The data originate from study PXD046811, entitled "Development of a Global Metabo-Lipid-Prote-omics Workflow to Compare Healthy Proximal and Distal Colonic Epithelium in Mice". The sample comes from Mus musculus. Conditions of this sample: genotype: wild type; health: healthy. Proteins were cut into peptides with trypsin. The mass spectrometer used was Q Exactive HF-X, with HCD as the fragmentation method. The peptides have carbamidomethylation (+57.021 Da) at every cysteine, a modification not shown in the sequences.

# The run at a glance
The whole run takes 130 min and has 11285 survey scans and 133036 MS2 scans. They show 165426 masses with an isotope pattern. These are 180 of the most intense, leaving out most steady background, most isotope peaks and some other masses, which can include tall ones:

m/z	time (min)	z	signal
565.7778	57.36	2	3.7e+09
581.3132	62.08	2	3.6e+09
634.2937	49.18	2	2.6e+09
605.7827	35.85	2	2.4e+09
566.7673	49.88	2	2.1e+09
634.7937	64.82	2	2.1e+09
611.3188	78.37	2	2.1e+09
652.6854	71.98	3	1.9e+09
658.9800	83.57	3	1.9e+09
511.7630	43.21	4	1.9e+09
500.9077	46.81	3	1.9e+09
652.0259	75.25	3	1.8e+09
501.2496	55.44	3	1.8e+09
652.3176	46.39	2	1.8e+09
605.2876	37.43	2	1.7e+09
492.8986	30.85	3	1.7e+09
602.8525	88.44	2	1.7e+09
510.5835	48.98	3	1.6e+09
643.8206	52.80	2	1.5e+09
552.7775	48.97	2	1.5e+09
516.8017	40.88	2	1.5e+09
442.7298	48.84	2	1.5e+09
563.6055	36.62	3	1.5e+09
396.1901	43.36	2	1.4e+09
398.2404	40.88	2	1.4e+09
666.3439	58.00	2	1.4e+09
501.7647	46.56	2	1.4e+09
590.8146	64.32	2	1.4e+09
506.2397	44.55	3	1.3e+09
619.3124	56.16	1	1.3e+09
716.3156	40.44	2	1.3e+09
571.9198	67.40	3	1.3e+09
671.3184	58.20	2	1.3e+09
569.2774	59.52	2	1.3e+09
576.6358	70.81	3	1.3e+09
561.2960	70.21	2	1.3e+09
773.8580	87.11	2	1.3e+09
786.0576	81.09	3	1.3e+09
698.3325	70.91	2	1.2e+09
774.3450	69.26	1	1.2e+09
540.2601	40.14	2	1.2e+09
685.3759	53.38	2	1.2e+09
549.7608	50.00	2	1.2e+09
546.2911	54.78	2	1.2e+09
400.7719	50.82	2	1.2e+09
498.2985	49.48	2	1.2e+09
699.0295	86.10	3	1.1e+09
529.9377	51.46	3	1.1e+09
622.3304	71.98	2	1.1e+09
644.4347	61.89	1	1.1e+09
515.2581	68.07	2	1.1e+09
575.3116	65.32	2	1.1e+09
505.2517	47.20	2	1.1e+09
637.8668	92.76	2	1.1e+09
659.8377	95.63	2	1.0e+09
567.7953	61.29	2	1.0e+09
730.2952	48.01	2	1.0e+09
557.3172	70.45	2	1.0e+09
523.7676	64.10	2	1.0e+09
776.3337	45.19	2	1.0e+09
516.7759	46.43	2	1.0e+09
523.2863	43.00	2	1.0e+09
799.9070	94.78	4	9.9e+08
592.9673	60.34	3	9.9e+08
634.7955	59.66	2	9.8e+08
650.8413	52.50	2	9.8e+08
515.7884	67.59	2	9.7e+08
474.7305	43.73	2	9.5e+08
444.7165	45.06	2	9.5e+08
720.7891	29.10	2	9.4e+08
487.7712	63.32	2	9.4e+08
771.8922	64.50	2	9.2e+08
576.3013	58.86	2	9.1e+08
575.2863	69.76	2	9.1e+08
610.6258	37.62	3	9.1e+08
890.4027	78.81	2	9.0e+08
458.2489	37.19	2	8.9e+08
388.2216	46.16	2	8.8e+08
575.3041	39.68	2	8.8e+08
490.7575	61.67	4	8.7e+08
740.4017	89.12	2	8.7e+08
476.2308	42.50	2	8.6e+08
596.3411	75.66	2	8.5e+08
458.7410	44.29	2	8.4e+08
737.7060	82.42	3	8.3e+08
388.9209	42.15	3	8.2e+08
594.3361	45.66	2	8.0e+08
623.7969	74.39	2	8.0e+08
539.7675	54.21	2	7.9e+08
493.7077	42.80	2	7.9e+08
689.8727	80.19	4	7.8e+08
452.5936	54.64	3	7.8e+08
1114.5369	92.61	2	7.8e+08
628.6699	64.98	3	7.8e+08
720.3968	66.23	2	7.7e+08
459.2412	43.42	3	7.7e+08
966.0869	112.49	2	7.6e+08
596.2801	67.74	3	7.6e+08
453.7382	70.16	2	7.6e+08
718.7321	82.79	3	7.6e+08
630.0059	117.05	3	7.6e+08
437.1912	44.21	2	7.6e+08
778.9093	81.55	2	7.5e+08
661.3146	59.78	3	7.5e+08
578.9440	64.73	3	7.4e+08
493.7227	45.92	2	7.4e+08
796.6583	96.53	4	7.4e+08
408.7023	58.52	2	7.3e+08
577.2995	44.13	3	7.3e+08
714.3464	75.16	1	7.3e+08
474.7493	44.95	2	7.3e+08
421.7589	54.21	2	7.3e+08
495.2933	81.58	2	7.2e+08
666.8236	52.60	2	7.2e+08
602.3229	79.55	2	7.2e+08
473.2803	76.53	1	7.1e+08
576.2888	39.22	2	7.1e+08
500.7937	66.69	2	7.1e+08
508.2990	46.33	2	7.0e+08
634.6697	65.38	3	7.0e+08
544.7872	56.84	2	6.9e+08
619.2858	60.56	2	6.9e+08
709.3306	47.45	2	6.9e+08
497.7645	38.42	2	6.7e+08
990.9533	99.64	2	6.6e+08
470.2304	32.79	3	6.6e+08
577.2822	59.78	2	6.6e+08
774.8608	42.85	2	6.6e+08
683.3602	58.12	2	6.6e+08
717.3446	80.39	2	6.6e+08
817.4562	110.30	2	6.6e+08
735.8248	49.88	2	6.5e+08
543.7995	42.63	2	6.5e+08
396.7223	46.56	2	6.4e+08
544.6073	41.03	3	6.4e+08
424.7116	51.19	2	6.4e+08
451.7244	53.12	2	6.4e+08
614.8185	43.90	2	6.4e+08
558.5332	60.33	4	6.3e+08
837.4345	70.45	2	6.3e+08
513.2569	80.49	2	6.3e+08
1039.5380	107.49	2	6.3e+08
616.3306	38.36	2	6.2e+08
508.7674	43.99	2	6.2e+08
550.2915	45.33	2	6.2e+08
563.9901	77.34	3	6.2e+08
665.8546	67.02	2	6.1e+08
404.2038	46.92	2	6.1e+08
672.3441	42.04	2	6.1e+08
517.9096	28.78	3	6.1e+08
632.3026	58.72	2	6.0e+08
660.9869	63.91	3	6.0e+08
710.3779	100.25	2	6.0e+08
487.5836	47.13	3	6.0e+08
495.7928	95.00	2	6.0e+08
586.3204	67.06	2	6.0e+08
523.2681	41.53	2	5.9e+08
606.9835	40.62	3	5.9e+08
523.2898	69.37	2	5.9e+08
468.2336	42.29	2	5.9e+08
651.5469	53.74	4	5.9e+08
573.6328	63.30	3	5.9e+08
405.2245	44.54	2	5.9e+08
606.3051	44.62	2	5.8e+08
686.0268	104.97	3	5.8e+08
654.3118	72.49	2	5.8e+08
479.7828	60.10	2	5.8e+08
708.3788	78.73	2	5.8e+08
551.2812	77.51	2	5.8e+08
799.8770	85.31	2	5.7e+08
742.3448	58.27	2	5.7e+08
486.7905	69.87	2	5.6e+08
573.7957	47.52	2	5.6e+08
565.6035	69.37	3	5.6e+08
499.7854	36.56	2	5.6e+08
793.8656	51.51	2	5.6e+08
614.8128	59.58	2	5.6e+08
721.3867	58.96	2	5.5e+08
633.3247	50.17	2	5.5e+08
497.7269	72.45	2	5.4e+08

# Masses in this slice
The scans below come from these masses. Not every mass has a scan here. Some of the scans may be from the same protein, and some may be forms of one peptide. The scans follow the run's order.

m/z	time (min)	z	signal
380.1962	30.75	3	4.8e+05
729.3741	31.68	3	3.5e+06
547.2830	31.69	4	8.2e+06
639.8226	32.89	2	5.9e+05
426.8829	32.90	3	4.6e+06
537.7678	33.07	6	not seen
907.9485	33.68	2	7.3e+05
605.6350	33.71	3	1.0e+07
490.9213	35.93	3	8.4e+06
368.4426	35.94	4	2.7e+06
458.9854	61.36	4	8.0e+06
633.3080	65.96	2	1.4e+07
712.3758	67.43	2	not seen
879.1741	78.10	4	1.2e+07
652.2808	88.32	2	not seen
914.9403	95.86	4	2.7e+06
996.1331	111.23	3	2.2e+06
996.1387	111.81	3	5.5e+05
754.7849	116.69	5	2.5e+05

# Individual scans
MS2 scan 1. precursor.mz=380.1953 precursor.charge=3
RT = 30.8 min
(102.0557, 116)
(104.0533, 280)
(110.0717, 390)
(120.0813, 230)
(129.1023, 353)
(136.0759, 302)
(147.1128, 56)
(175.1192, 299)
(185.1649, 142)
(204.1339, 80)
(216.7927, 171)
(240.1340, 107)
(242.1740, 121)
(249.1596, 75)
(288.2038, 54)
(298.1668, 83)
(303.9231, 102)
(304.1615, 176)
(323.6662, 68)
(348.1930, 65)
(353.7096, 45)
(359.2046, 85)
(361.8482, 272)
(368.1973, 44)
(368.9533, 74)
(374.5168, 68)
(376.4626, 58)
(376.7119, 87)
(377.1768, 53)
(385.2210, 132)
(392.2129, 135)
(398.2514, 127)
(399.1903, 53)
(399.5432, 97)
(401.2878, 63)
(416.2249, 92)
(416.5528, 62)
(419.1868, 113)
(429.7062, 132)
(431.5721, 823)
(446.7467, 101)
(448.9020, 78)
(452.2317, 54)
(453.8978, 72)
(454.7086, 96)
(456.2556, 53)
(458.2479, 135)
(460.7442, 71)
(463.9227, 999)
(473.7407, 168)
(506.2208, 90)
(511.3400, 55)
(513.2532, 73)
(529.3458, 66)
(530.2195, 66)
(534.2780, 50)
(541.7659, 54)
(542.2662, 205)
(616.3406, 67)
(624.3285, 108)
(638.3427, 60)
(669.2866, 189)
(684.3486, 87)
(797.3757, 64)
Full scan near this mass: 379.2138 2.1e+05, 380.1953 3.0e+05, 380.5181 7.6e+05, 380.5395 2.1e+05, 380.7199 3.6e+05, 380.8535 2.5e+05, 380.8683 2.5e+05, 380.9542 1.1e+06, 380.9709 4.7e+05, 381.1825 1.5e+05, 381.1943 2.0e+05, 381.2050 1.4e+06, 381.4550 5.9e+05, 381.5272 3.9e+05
Fragment matches:
175.1192 → y1
377.1768 → y3
506.2208 → y4
669.2866 → y5
797.3757 → y6
399.1903 → y6^2+
513.2532 → y8^2+
454.7086 → y7-H2O^2+
616.3406 → b5-NH3
185.1649 → a2
374.5168 → p-NH3^3+
102.0557 → immonium E
136.0759 → immonium Y
Proposed sequence: LVEKYESDR
Confidence: 99%
Next best: nothing close

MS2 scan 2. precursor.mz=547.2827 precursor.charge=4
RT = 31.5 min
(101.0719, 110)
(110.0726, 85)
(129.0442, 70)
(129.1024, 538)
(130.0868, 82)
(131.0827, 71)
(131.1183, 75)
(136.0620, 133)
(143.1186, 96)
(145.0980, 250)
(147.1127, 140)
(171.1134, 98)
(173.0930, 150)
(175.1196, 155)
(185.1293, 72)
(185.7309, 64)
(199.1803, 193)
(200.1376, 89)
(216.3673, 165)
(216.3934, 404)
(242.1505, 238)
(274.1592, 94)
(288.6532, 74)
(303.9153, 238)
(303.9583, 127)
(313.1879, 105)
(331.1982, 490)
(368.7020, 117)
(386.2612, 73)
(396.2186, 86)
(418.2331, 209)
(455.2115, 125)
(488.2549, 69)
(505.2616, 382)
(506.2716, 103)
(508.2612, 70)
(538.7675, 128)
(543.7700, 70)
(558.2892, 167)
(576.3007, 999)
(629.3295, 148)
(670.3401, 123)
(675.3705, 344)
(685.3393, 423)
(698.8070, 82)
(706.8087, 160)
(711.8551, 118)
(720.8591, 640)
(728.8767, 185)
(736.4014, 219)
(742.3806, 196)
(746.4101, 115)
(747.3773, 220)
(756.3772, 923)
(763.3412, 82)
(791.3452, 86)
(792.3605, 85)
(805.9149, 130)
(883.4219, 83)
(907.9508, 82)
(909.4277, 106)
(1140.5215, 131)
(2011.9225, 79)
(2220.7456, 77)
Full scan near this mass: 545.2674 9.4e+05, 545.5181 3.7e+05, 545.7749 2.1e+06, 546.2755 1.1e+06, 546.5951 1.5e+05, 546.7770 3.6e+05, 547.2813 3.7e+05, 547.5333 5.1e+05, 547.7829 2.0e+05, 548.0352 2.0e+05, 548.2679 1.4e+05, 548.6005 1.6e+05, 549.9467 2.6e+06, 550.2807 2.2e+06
Fragment matches:
147.1127 → y1
331.1982 → y3
418.2331 → y4
505.2616 → y5
576.3007 → y6
288.6532 → y6^2+
675.3705 → y7
746.4101 → y8
728.8767 → y15^2+
907.9508 → y19^2+
173.0930 → b2
558.2892 → b6
629.3295 → b7
685.3393 → b14^2+
720.8591 → b15^2+
756.3772 → b16^2+
805.9149 → b17^2+
129.1024 → y1-H2O
130.0868 → y1-NH3
313.1879 → y3-H2O
711.8551 → b15-H2O^2+
747.3773 → b16-H2O^2+
145.0980 → a2
143.1186 → int(AV-CO)
171.1134 → int(AV)
242.1505 → int(AAV)
Proposed sequence: TAAKGEATAERPGEAAVASSPSK
Confidence: 99%
Next best: nothing close

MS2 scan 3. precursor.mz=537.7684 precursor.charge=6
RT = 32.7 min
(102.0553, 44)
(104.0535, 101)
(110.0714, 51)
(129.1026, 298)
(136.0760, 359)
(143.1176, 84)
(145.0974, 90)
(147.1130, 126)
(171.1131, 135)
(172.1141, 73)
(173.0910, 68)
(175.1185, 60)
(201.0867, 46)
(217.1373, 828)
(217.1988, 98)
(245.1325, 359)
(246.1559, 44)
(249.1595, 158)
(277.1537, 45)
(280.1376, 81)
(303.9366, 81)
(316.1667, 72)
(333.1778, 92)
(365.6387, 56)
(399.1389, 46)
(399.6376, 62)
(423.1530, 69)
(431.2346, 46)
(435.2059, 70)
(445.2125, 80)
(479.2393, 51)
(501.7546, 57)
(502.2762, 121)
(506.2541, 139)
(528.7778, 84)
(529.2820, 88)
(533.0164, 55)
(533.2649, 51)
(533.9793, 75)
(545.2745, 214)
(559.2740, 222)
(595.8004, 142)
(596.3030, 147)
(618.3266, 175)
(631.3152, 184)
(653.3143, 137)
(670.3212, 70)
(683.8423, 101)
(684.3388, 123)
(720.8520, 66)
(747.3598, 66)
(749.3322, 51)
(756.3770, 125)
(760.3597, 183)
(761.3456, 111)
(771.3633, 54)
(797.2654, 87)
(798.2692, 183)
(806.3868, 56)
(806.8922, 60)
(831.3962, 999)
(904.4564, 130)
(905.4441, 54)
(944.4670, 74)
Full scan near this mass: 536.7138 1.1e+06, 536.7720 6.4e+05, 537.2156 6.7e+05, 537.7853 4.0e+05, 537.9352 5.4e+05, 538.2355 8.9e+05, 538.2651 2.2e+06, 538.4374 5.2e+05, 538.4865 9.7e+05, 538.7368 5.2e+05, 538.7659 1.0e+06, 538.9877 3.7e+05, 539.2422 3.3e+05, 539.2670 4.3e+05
Against scan 2, this peptide measures about 1035.47 Da heavier. The peaks in common include scan 2's b2, b15^2+, b16^2+ and y1. Moved by the same mass, divided by the ion's charge: scan 2's y6^2+ to 806.3868 (y16^2+ here).
Fragment matches:
147.1130 → y1
684.3388 → y6
435.2059 → y8^2+
683.8423 → y13^2+
806.3868 → y16^2+
831.3962 → y25^3+
173.0910 → b2
720.8520 → b15^2+
756.3770 → b16^2+
129.1026 → y1-H2O
747.3598 → b16-H2O^2+
145.0974 → a2
102.0553 → immonium E
110.0714 → immonium H
806.8922 → y16^2+ isotope
Proposed sequence: TAAKGEATAERPGEAAVASSPSKANGQEN[+0.9840]GHVK
Confidence: 60%
Next best: TAAKGEATAERPGEAAVASSPSKAN[+0.9840]GQENGHVK (prob. 10%)

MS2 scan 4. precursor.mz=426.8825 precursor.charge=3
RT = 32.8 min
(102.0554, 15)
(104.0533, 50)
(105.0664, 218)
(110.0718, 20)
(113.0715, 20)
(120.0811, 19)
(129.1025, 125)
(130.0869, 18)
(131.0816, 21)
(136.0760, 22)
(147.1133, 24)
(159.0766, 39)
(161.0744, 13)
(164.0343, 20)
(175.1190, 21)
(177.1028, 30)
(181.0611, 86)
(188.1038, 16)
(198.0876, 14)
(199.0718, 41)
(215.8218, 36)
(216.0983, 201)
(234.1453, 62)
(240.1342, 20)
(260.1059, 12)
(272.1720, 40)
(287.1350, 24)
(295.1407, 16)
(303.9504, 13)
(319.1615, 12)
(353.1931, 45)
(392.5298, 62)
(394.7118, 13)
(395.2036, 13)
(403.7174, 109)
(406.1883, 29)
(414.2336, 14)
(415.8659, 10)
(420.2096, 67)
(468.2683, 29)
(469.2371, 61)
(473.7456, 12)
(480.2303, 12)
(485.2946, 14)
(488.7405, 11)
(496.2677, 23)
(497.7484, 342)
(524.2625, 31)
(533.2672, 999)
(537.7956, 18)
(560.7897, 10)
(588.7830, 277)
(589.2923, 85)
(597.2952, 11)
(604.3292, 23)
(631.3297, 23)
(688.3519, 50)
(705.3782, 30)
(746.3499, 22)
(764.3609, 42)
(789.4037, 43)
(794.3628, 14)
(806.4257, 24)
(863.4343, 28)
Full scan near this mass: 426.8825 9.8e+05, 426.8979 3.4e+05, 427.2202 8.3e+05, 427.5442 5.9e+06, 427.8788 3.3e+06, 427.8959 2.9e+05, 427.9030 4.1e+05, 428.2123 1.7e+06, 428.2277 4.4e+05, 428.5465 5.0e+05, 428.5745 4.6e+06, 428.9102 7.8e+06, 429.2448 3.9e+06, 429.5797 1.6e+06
Fragment matches:
147.1133 → y1
234.1453 → y2
420.2096 → y4
604.3292 → y6
764.3609 → y7
863.4343 → y8
496.2677 → y9^2+
560.7897 → y10^2+
589.2923 → y11^2+
159.0766 → b2
746.3499 → b7
129.1025 → y1-H2O
130.0869 → y1-NH3
131.0816 → a2
102.0554 → immonium E
Proposed sequence: TGEKVCALGESK
Confidence: 90%
Next best: nothing close

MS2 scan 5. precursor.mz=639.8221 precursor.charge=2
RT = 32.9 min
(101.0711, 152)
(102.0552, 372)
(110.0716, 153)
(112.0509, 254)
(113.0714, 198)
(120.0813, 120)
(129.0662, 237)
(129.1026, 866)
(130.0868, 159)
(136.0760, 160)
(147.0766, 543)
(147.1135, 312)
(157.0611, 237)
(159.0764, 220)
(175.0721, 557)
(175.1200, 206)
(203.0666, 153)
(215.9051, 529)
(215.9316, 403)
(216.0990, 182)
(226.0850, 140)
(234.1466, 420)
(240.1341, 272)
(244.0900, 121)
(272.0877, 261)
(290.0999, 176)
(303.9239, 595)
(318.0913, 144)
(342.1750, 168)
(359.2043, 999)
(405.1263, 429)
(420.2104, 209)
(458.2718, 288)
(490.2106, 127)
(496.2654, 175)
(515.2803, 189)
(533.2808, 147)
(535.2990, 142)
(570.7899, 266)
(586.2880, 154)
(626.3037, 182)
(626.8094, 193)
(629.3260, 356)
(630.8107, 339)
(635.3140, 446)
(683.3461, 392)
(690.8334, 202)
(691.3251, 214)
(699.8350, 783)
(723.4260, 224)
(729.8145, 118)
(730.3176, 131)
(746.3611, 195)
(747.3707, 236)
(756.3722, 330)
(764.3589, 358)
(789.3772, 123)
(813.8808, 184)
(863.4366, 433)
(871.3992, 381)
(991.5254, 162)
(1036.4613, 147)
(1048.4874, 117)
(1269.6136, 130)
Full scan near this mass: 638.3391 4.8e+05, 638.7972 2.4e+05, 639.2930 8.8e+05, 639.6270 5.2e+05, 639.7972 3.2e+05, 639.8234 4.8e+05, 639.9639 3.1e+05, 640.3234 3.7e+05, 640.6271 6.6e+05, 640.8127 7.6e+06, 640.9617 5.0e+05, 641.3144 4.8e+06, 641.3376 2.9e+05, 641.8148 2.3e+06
The same neutral mass as scan 4, in a different charge state and at about the same time. Recurring here: that scan's b2, b7, y1, y2, y4, y7, y8 and y9^2+.
Fragment matches:
147.1135 → y1
234.1466 → y2
420.2104 → y4
764.3589 → y7
863.4366 → y8
991.5254 → y9
496.2654 → y9^2+
159.0764 → b2
515.2803 → b5
746.3611 → b7
129.1026 → y1-H2O
130.0868 → y1-NH3
630.8107 → p-H2O^2+
102.0552 → immonium E
Proposed sequence: TGEKVCALGESK
Confidence: 99%
Next best: nothing close

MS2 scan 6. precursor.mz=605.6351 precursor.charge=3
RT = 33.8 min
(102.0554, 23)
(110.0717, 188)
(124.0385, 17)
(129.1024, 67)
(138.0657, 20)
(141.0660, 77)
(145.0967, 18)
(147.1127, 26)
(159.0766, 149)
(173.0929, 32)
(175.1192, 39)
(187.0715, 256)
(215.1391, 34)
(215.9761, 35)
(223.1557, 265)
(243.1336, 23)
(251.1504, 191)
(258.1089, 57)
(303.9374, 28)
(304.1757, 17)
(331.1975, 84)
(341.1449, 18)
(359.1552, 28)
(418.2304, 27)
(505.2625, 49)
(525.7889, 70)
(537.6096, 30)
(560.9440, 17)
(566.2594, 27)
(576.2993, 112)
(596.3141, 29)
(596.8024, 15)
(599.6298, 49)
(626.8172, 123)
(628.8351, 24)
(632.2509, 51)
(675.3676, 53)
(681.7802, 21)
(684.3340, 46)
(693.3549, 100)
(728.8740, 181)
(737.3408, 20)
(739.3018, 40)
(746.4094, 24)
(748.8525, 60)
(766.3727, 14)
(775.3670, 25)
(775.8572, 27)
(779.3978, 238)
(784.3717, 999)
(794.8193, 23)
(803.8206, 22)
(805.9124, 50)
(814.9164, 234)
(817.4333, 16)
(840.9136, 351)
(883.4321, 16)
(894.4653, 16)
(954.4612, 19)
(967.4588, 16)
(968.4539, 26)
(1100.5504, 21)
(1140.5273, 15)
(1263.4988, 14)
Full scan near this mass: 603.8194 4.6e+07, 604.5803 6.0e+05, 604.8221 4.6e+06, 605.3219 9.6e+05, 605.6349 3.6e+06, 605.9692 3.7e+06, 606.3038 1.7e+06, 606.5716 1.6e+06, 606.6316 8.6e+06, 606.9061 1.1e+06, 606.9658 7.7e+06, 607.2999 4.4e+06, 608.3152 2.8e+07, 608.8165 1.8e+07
Against scan 2, the neutral mass is about 371.22 Da lighter. Recurring here: scan 2's y1, y3, y4, y5, y6, y7, y8 and y15^2+. Moved by the same mass: scan 2's b6 to 187.0715 (b2 here), b7 to 258.1089 (b3 here).
Fragment matches:
147.1127 → y1
331.1975 → y3
418.2304 → y4
505.2625 → y5
576.2993 → y6
675.3676 → y7
746.4094 → y8
1100.5504 → y12
628.8351 → y13^2+
693.3549 → y14^2+
728.8740 → y15^2+
779.3978 → y16^2+
814.9164 → y17^2+
187.0715 → b2
258.1089 → b3
359.1552 → b4
1140.5273 → b12
129.1024 → y1-H2O
805.9124 → y17-H2O^2+
341.1449 → b4-H2O
159.0766 → a2
599.6298 → p-H2O^3+
102.0554 → immonium E
Proposed sequence: GEATAERPGEAAVASSPSK
Confidence: 99%
Next best: nothing close

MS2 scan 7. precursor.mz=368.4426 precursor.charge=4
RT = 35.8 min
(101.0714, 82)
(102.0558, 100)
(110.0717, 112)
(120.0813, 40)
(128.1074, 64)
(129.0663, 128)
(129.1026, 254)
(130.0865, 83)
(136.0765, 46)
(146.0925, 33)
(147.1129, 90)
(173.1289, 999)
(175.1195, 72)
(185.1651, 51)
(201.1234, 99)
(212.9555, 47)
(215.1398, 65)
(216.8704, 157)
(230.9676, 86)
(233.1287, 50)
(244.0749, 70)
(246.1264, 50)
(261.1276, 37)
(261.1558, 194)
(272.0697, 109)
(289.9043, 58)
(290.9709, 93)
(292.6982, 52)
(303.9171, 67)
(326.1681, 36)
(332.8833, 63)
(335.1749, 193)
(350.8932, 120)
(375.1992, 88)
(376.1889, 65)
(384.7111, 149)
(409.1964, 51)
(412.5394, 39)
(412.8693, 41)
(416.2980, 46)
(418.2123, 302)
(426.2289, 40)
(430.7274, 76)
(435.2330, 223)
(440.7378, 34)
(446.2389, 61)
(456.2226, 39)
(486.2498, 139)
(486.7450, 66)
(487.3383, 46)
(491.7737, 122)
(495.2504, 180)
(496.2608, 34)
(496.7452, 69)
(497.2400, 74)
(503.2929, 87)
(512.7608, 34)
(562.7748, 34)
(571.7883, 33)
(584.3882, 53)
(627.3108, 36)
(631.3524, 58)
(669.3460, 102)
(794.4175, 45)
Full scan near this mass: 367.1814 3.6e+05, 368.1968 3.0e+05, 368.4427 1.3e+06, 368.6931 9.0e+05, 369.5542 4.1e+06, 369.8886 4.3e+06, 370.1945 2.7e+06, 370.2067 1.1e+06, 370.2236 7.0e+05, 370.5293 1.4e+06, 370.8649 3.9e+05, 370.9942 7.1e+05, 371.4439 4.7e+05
Fragment matches:
147.1129 → y1
261.1558 → y3
669.3460 → y6
335.1749 → y6^2+
384.7111 → y7^2+
435.2330 → y8^2+
491.7737 → y9^2+
571.7883 → y10^2+
201.1234 → b2
129.1026 → y1-H2O
130.0865 → y1-NH3
426.2289 → y8-H2O^2+
627.3108 → y11-NH3^2+
173.1289 → a2
215.1398 → int(LT)
409.1964 → int(HRN[+0.9840])
101.0714 → immonium Q
110.0717 → immonium H
Proposed sequence: SIQCLTVHRN[+0.9840]GGK
Confidence: 90%
Next best: nothing close

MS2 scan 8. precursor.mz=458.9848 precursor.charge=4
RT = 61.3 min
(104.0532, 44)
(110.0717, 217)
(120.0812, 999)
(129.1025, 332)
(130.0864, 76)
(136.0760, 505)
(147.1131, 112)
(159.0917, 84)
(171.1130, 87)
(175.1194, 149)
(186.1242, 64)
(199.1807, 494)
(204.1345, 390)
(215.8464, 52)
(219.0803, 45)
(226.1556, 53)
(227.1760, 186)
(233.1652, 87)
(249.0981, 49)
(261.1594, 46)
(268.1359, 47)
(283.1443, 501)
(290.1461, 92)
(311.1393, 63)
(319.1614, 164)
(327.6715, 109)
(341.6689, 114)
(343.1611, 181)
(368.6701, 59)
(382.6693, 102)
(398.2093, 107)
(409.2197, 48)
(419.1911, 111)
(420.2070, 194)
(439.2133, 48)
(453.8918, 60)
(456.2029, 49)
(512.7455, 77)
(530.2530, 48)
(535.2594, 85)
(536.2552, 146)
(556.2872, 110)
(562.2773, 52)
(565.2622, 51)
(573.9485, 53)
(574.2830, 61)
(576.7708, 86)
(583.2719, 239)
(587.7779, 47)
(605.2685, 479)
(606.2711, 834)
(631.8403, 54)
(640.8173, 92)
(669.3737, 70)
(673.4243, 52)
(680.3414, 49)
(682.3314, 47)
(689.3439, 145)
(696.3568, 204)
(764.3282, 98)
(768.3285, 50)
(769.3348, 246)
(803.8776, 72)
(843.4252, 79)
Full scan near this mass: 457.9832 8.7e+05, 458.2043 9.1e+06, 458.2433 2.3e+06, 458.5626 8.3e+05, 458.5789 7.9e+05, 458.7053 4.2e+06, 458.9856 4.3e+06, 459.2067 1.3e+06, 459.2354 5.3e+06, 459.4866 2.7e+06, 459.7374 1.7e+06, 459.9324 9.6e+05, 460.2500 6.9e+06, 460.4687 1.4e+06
Fragment matches:
147.1131 → y1
204.1345 → y2
319.1614 → y3
420.2070 → y4
583.2719 → y5
696.3568 → y6
843.4252 → y7
576.7708 → y10^2+
640.8173 → y11^2+
689.3439 → y12^2+
803.8776 → y15^2+
536.2552 → y15^3+
573.9485 → y16^3+
227.1760 → b2
129.1025 → y1-H2O
130.0864 → y1-NH3
186.1242 → y2-H2O
565.2622 → y5-H2O
680.3414 → y12-H2O^2+
199.1807 → a2
171.1130 → int(LG)
226.1556 → int(PK)
233.1652 → int(FL-CO)
261.1594 → int(FL)
343.1611 → int(LGGD)
535.2594 → int(PKGDH)
682.3314 → int(PKGDHF)
110.0717 → immonium H
120.0812 → immonium F
136.0760 → immonium Y
574.2830 → y16^3+ isotope
Proposed sequence: ILGGDPKGDHFLYTN[+0.9840]GK
Confidence: 99%
Next best: nothing close

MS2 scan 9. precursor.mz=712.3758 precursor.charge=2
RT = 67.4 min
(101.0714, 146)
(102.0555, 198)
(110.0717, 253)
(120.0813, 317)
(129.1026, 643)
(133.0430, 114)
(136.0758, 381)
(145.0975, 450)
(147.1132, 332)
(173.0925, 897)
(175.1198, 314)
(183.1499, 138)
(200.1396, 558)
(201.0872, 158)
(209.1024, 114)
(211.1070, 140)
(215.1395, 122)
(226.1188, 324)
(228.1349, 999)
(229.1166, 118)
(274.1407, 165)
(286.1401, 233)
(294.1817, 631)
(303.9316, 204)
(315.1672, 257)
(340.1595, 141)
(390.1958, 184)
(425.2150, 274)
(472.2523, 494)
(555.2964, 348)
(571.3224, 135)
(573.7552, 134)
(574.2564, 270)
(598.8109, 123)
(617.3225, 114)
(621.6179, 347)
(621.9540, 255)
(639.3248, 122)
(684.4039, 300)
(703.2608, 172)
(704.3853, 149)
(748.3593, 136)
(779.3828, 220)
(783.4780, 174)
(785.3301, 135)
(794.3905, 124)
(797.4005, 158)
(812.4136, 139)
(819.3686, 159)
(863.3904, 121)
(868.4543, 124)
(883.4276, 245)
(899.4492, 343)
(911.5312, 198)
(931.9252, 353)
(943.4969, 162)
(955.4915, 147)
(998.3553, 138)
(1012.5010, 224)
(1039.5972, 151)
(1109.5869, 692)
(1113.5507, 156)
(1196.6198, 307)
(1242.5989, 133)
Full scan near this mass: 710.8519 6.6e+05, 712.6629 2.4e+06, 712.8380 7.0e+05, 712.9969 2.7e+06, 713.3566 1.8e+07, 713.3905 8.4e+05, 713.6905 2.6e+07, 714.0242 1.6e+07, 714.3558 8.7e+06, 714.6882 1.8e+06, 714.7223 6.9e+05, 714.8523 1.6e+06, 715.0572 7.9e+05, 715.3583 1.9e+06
Fragment matches:
147.1132 → y1
812.4136 → y8
899.4492 → y9
1109.5869 → y11
555.2964 → y11^2+
1196.6198 → y12
598.8109 → y12^2+
228.1349 → b2
315.1672 → b3
129.1026 → y1-H2O
211.1070 → b2-NH3
200.1396 → a2
136.0758 → immonium Y
Proposed sequence: NLSPLSYSSASAVK
Confidence: 90%
Next best: nothing close

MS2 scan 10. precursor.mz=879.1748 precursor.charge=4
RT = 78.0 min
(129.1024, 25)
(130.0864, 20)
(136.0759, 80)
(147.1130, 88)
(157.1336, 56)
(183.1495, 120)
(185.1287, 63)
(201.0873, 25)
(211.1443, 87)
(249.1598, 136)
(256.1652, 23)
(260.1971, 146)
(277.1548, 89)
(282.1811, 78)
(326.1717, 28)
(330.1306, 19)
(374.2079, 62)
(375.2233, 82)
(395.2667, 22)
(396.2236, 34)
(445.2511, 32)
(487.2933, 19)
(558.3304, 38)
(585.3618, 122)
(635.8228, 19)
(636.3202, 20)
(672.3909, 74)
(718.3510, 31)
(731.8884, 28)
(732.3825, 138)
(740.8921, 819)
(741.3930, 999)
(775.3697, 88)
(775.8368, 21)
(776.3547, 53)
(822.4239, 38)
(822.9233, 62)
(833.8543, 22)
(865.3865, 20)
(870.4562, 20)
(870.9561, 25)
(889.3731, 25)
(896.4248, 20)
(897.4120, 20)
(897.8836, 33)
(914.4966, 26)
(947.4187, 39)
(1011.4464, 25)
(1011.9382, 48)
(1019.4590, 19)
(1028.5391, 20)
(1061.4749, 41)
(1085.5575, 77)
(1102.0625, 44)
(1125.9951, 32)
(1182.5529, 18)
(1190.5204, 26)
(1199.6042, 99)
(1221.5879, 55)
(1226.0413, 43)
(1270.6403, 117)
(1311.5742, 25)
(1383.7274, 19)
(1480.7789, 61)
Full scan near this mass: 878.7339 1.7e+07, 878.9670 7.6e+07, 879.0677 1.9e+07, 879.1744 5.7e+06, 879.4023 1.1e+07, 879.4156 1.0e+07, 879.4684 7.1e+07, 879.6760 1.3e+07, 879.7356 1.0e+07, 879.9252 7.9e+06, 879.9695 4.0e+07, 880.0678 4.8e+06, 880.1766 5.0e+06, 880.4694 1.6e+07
Fragment matches:
445.2511 → y4
718.3510 → y7
775.3697 → y8
1102.0625 → y23^2+
636.3202 → b5
865.3865 → b7
1019.4590 → b9
1311.5742 → b11
136.0759 → immonium Y
Proposed sequence: KCFSIDNPGYEPEVVAVHPGGDTVAVGGTDGNVR
Confidence: 60%
Next best: nothing close
Probable second peptide in the scan: LYPIANGNNQSPIDIK (2+, m/z 878.97): y1 147.1130, y2 260.1971, b2 277.1548, b3 374.2079, y3 375.2233, b4 487.2933, b5 558.3304, y5 585.3618, y6 672.3909, y8 914.4966, y9 1028.5391, y10 1085.5575, y11 1199.6042, y12 1270.6403, y13 1383.7274, y14 1480.7789

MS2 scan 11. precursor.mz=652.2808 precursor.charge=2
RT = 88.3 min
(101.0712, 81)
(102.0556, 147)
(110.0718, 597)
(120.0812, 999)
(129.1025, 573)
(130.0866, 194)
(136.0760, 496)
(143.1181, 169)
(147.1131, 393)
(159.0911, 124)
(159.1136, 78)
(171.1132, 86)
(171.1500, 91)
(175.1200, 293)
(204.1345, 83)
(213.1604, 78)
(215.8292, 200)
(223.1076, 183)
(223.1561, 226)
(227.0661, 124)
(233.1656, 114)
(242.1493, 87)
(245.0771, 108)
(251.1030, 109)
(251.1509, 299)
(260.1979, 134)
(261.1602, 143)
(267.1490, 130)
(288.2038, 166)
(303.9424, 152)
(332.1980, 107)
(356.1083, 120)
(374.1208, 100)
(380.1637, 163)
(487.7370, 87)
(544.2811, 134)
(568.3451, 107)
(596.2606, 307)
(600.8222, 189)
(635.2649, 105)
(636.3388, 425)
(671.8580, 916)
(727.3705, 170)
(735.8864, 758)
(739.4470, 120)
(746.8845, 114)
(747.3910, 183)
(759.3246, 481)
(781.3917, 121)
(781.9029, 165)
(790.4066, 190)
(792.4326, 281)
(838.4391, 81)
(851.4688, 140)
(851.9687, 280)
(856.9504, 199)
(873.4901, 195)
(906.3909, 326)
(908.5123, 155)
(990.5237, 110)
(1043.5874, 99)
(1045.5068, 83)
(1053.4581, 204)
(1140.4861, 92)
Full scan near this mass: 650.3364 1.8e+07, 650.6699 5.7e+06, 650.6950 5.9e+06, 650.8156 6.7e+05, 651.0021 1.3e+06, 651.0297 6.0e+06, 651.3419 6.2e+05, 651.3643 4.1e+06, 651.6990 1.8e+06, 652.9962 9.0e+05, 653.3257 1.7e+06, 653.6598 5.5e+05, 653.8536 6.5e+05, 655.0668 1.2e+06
Fragment matches:
175.1200 → y1
596.2606 → y5
759.3246 → y6
380.1637 → y6^2+
906.3909 → y7
1053.4581 → y8
1140.4861 → y9
251.1030 → b2
223.1076 → a2
120.0812 → immonium F
136.0760 → immonium Y
Proposed sequence: YSFFYGCGFR
Confidence: 99%
Next best: nothing close

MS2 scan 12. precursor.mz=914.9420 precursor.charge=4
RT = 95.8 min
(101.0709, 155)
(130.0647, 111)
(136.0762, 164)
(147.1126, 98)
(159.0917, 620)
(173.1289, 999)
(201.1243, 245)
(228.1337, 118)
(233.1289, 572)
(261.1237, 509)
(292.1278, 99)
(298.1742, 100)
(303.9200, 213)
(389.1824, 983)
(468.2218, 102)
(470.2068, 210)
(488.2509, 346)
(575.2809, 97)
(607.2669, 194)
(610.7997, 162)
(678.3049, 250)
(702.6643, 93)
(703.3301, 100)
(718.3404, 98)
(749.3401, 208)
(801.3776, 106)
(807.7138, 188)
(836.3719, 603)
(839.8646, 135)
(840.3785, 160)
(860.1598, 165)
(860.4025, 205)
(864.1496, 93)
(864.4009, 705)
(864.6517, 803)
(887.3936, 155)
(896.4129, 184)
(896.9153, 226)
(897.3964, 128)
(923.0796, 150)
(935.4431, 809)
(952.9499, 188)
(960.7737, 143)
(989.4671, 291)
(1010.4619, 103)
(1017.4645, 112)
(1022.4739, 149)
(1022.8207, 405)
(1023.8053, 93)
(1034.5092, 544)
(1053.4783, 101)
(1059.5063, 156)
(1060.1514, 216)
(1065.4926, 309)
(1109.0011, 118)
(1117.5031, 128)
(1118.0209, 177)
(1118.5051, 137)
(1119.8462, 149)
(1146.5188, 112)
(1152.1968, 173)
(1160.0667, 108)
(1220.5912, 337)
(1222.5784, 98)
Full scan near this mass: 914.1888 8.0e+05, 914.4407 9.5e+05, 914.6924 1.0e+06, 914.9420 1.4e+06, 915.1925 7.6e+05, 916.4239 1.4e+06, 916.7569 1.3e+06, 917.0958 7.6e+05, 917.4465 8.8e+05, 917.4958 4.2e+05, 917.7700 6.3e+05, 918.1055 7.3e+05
Fragment matches:
147.1126 → y1
470.2068 → y3
607.2669 → y4
678.3049 → y5
749.3401 → y6
836.3719 → y7
935.4431 → y8
468.2218 → y8^2+
1034.5092 → y9
1220.5912 → y10
610.7997 → y10^2+
488.2509 → b4
1146.5188 → b21-NH3^2+
389.1824 → int(PYQ)
575.2809 → int(PYQVS)
101.0709 → immonium Q
136.0762 → immonium Y
159.0917 → immonium W
Proposed sequence: VPYQVSLNSGYHFCGGSLINDQWVVSAAHCYK
Confidence: 90%
Next best: nothing close

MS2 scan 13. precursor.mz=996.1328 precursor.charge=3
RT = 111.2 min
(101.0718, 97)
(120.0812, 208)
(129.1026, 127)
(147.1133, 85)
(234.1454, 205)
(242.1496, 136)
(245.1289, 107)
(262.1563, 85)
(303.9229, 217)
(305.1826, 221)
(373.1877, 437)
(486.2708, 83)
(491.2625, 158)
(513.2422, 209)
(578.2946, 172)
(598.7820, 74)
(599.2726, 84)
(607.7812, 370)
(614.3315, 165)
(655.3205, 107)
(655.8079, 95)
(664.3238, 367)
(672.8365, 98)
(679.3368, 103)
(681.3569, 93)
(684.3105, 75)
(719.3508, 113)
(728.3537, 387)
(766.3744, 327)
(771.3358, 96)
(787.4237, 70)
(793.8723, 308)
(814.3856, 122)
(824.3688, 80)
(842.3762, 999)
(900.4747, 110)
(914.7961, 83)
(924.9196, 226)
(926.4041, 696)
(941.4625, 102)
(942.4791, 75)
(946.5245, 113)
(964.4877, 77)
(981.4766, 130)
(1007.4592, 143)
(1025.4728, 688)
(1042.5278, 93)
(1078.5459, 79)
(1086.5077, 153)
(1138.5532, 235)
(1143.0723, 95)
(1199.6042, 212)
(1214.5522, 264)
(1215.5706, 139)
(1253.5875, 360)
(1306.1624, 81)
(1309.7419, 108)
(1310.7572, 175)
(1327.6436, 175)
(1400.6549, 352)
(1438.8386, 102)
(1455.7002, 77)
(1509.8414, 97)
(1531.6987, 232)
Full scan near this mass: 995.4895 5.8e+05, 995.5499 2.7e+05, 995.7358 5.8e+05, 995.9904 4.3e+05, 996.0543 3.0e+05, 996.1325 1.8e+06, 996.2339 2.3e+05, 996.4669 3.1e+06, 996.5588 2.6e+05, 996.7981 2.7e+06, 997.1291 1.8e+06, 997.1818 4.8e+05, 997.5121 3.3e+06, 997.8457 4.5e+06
Fragment matches:
147.1133 → y1
234.1454 → y2
305.1826 → y3
491.2625 → y4
578.2946 → y5
679.3368 → y6
766.3744 → y7
926.4041 → y8
1025.4728 → y9
1138.5532 → y10
1253.5875 → y11
1400.6549 → y12
1531.6987 → y13
513.2422 → b5
684.3105 → b7
771.3358 → b8
842.3762 → b9
1086.5077 → b11
1214.5522 → b12
607.7812 → b12^2+
1327.6436 → b13
664.3238 → b13^2+
1455.7002 → b14
728.3537 → b14^2+
793.8723 → b15^2+
924.9196 → b17^2+
129.1026 → y1-H2O
1007.4592 → y9-H2O
824.3688 → b9-H2O
598.7820 → b12-H2O^2+
599.2726 → b12-NH3^2+
655.3205 → b13-H2O^2+
655.8079 → b13-NH3^2+
719.3508 → b14-H2O^2+
814.3856 → a9
242.1496 → int(QL)
245.1289 → int(PF)
373.1877 → int(PFQ)
486.2708 → int(PFQL)
614.3315 → int(PFQLQ)
101.0718 → immonium Q
120.0812 → immonium F
Proposed sequence: SRGPN[+0.9840]GNSAPFQLQMFDIVCSTSWASK
Confidence: 85%
Next best: nothing close

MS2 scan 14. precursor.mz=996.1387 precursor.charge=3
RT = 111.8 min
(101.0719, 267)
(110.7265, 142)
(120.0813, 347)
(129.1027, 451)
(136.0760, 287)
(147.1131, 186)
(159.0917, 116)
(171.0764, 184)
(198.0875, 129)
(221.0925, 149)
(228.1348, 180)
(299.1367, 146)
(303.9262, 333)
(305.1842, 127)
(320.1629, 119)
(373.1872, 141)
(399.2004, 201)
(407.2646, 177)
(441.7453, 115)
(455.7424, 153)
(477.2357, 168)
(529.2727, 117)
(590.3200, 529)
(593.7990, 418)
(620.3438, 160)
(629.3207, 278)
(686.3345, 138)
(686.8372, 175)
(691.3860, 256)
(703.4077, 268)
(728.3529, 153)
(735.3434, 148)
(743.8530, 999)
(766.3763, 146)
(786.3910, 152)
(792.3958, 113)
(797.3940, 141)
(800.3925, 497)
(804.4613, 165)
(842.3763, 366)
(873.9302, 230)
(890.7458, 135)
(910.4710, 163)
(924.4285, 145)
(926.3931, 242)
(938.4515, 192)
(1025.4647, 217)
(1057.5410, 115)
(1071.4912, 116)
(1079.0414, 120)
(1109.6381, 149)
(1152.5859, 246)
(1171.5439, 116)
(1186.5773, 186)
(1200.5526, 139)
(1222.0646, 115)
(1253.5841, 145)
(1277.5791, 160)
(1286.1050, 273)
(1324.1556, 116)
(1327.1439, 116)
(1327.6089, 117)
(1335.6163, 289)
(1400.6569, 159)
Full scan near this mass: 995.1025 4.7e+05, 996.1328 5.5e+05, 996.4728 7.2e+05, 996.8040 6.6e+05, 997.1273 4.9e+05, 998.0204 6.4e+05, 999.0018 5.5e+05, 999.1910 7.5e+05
Fragment matches:
147.1131 → y1
305.1842 → y3
766.3763 → y7
926.3931 → y8
1025.4647 → y9
1253.5841 → y11
1400.6569 → y12
842.3763 → b9
728.3529 → b14^2+
129.1027 → y1-H2O
1200.5526 → y21-NH3^2+
1286.1050 → y23-H2O^2+
101.0719 → immonium Q
120.0813 → immonium F
159.0917 → immonium W
Proposed sequence: SRGPN[+0.9840]GNSAPFQLQMFDIVCSTSWASK
Confidence: 30%
Next best: SRGPNGN[+0.9840]SAPFQLQMFDIVCSTSWASK (prob. 5%)

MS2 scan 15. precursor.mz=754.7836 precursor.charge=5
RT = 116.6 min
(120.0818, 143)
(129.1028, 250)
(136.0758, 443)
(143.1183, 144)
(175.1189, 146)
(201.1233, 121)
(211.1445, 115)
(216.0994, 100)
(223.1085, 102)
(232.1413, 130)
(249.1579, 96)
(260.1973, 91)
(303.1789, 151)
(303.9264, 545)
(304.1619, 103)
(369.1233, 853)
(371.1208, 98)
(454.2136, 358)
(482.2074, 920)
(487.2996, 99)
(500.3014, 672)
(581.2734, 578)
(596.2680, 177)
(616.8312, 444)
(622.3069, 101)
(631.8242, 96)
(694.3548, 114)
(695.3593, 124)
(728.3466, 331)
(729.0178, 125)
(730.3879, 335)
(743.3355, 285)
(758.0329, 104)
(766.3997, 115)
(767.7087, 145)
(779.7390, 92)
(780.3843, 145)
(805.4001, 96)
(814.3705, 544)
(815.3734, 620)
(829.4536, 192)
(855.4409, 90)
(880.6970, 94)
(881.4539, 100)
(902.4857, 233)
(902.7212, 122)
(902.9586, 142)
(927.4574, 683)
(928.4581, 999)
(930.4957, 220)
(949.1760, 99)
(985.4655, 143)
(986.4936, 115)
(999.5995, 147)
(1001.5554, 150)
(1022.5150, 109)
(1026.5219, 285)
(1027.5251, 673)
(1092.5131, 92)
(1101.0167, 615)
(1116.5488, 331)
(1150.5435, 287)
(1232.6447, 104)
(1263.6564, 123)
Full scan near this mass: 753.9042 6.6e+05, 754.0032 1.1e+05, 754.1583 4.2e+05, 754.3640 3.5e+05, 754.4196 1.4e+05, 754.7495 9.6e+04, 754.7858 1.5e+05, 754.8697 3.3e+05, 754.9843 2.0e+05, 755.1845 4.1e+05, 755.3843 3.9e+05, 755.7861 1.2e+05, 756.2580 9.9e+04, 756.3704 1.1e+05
Fragment matches:
175.1189 → y1
232.1413 → y2
303.1789 → y3
487.2996 → y5
730.3879 → y7
829.4536 → y8
930.4957 → y9
1001.5554 → y10
1116.5488 → y11
985.4655 → b18^2+
1101.0167 → b21^2+
1150.5435 → b22^2+
1092.5131 → b21-NH3^2+
120.0818 → immonium F
Proposed sequence: KMKPEFESAAEVLHGDAESSGVLAAVDATVNEALAGR
Confidence: 90%
Next best: nothing close

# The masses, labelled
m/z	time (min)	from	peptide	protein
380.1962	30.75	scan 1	LVEKYESDR	Pdia5
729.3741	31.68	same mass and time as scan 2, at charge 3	TAAKGEATAERPGEAAVASSPSK	Marcks
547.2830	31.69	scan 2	TAAKGEATAERPGEAAVASSPSK	Marcks
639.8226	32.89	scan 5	TGEKVCALGESK	Wdr1
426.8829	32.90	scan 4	TGEKVCALGESK	Wdr1
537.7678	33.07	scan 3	TAAKGEATAERPGEAAVASSPSKANGQEN[+0.9840]GHVK (uncertain)	Marcks, if the peptide is right
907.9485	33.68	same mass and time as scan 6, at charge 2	GEATAERPGEAAVASSPSK	Marcks
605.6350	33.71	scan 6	GEATAERPGEAAVASSPSK	Marcks
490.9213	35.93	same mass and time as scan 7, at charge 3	SIQCLTVHRN[+0.9840]GGK	Wdr1
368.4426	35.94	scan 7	SIQCLTVHRN[+0.9840]GGK	Wdr1
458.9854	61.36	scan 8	ILGGDPKGDHFLYTN[+0.9840]GK	Wdr1
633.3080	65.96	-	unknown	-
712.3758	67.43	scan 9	NLSPLSYSSASAVK	Bco2
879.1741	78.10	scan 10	KCFSIDNPGYEPEVVAVHPGGDTVAVGGTDGNVR (uncertain)	Wdr1, if the peptide is right
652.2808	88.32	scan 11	YSFFYGCGFR	Bco2
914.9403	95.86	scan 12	VPYQVSLNSGYHFCGGSLINDQWVVSAAHCYK	Try4
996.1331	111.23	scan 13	SRGPN[+0.9840]GNSAPFQLQMFDIVCSTSWASK	Col14a1
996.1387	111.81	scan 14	SRGPN[+0.9840]GNSAPFQLQMFDIVCSTSWASK (only a guess)	Col14a1, if the peptide is right
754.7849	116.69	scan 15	KMKPEFESAAEVLHGDAESSGVLAAVDATVNEALAGR	Pdia5

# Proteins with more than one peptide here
- Scans 1 and 15: 2 peptides of Protein disulfide-isomerase A5 (Pdia5, Q921X9). These scans cover residues 308-344 and 482-490 of its 517 residues.
- Scans 2 and 6: 2 peptides of Myristoylated alanine-rich C-kinase substrate (Marcks, P26645). These scans cover residues 8-30 of its 309 residues. Scan 3 may belong here too.
- Scans 4, 5, 7 and 8: 3 peptides of WD repeat-containing protein 1 (Wdr1, O88342). These scans cover residues 22-38, 220-231 and 322-334 of its 606 residues. Scan 10 may belong here too.
- Scans 9 and 11: 2 peptides of Carotenoid-cleaving dioxygenase, mitochondrial (Bco2, Q99NF1). These scans cover residues 379-392 and 431-440 of its 532 residues.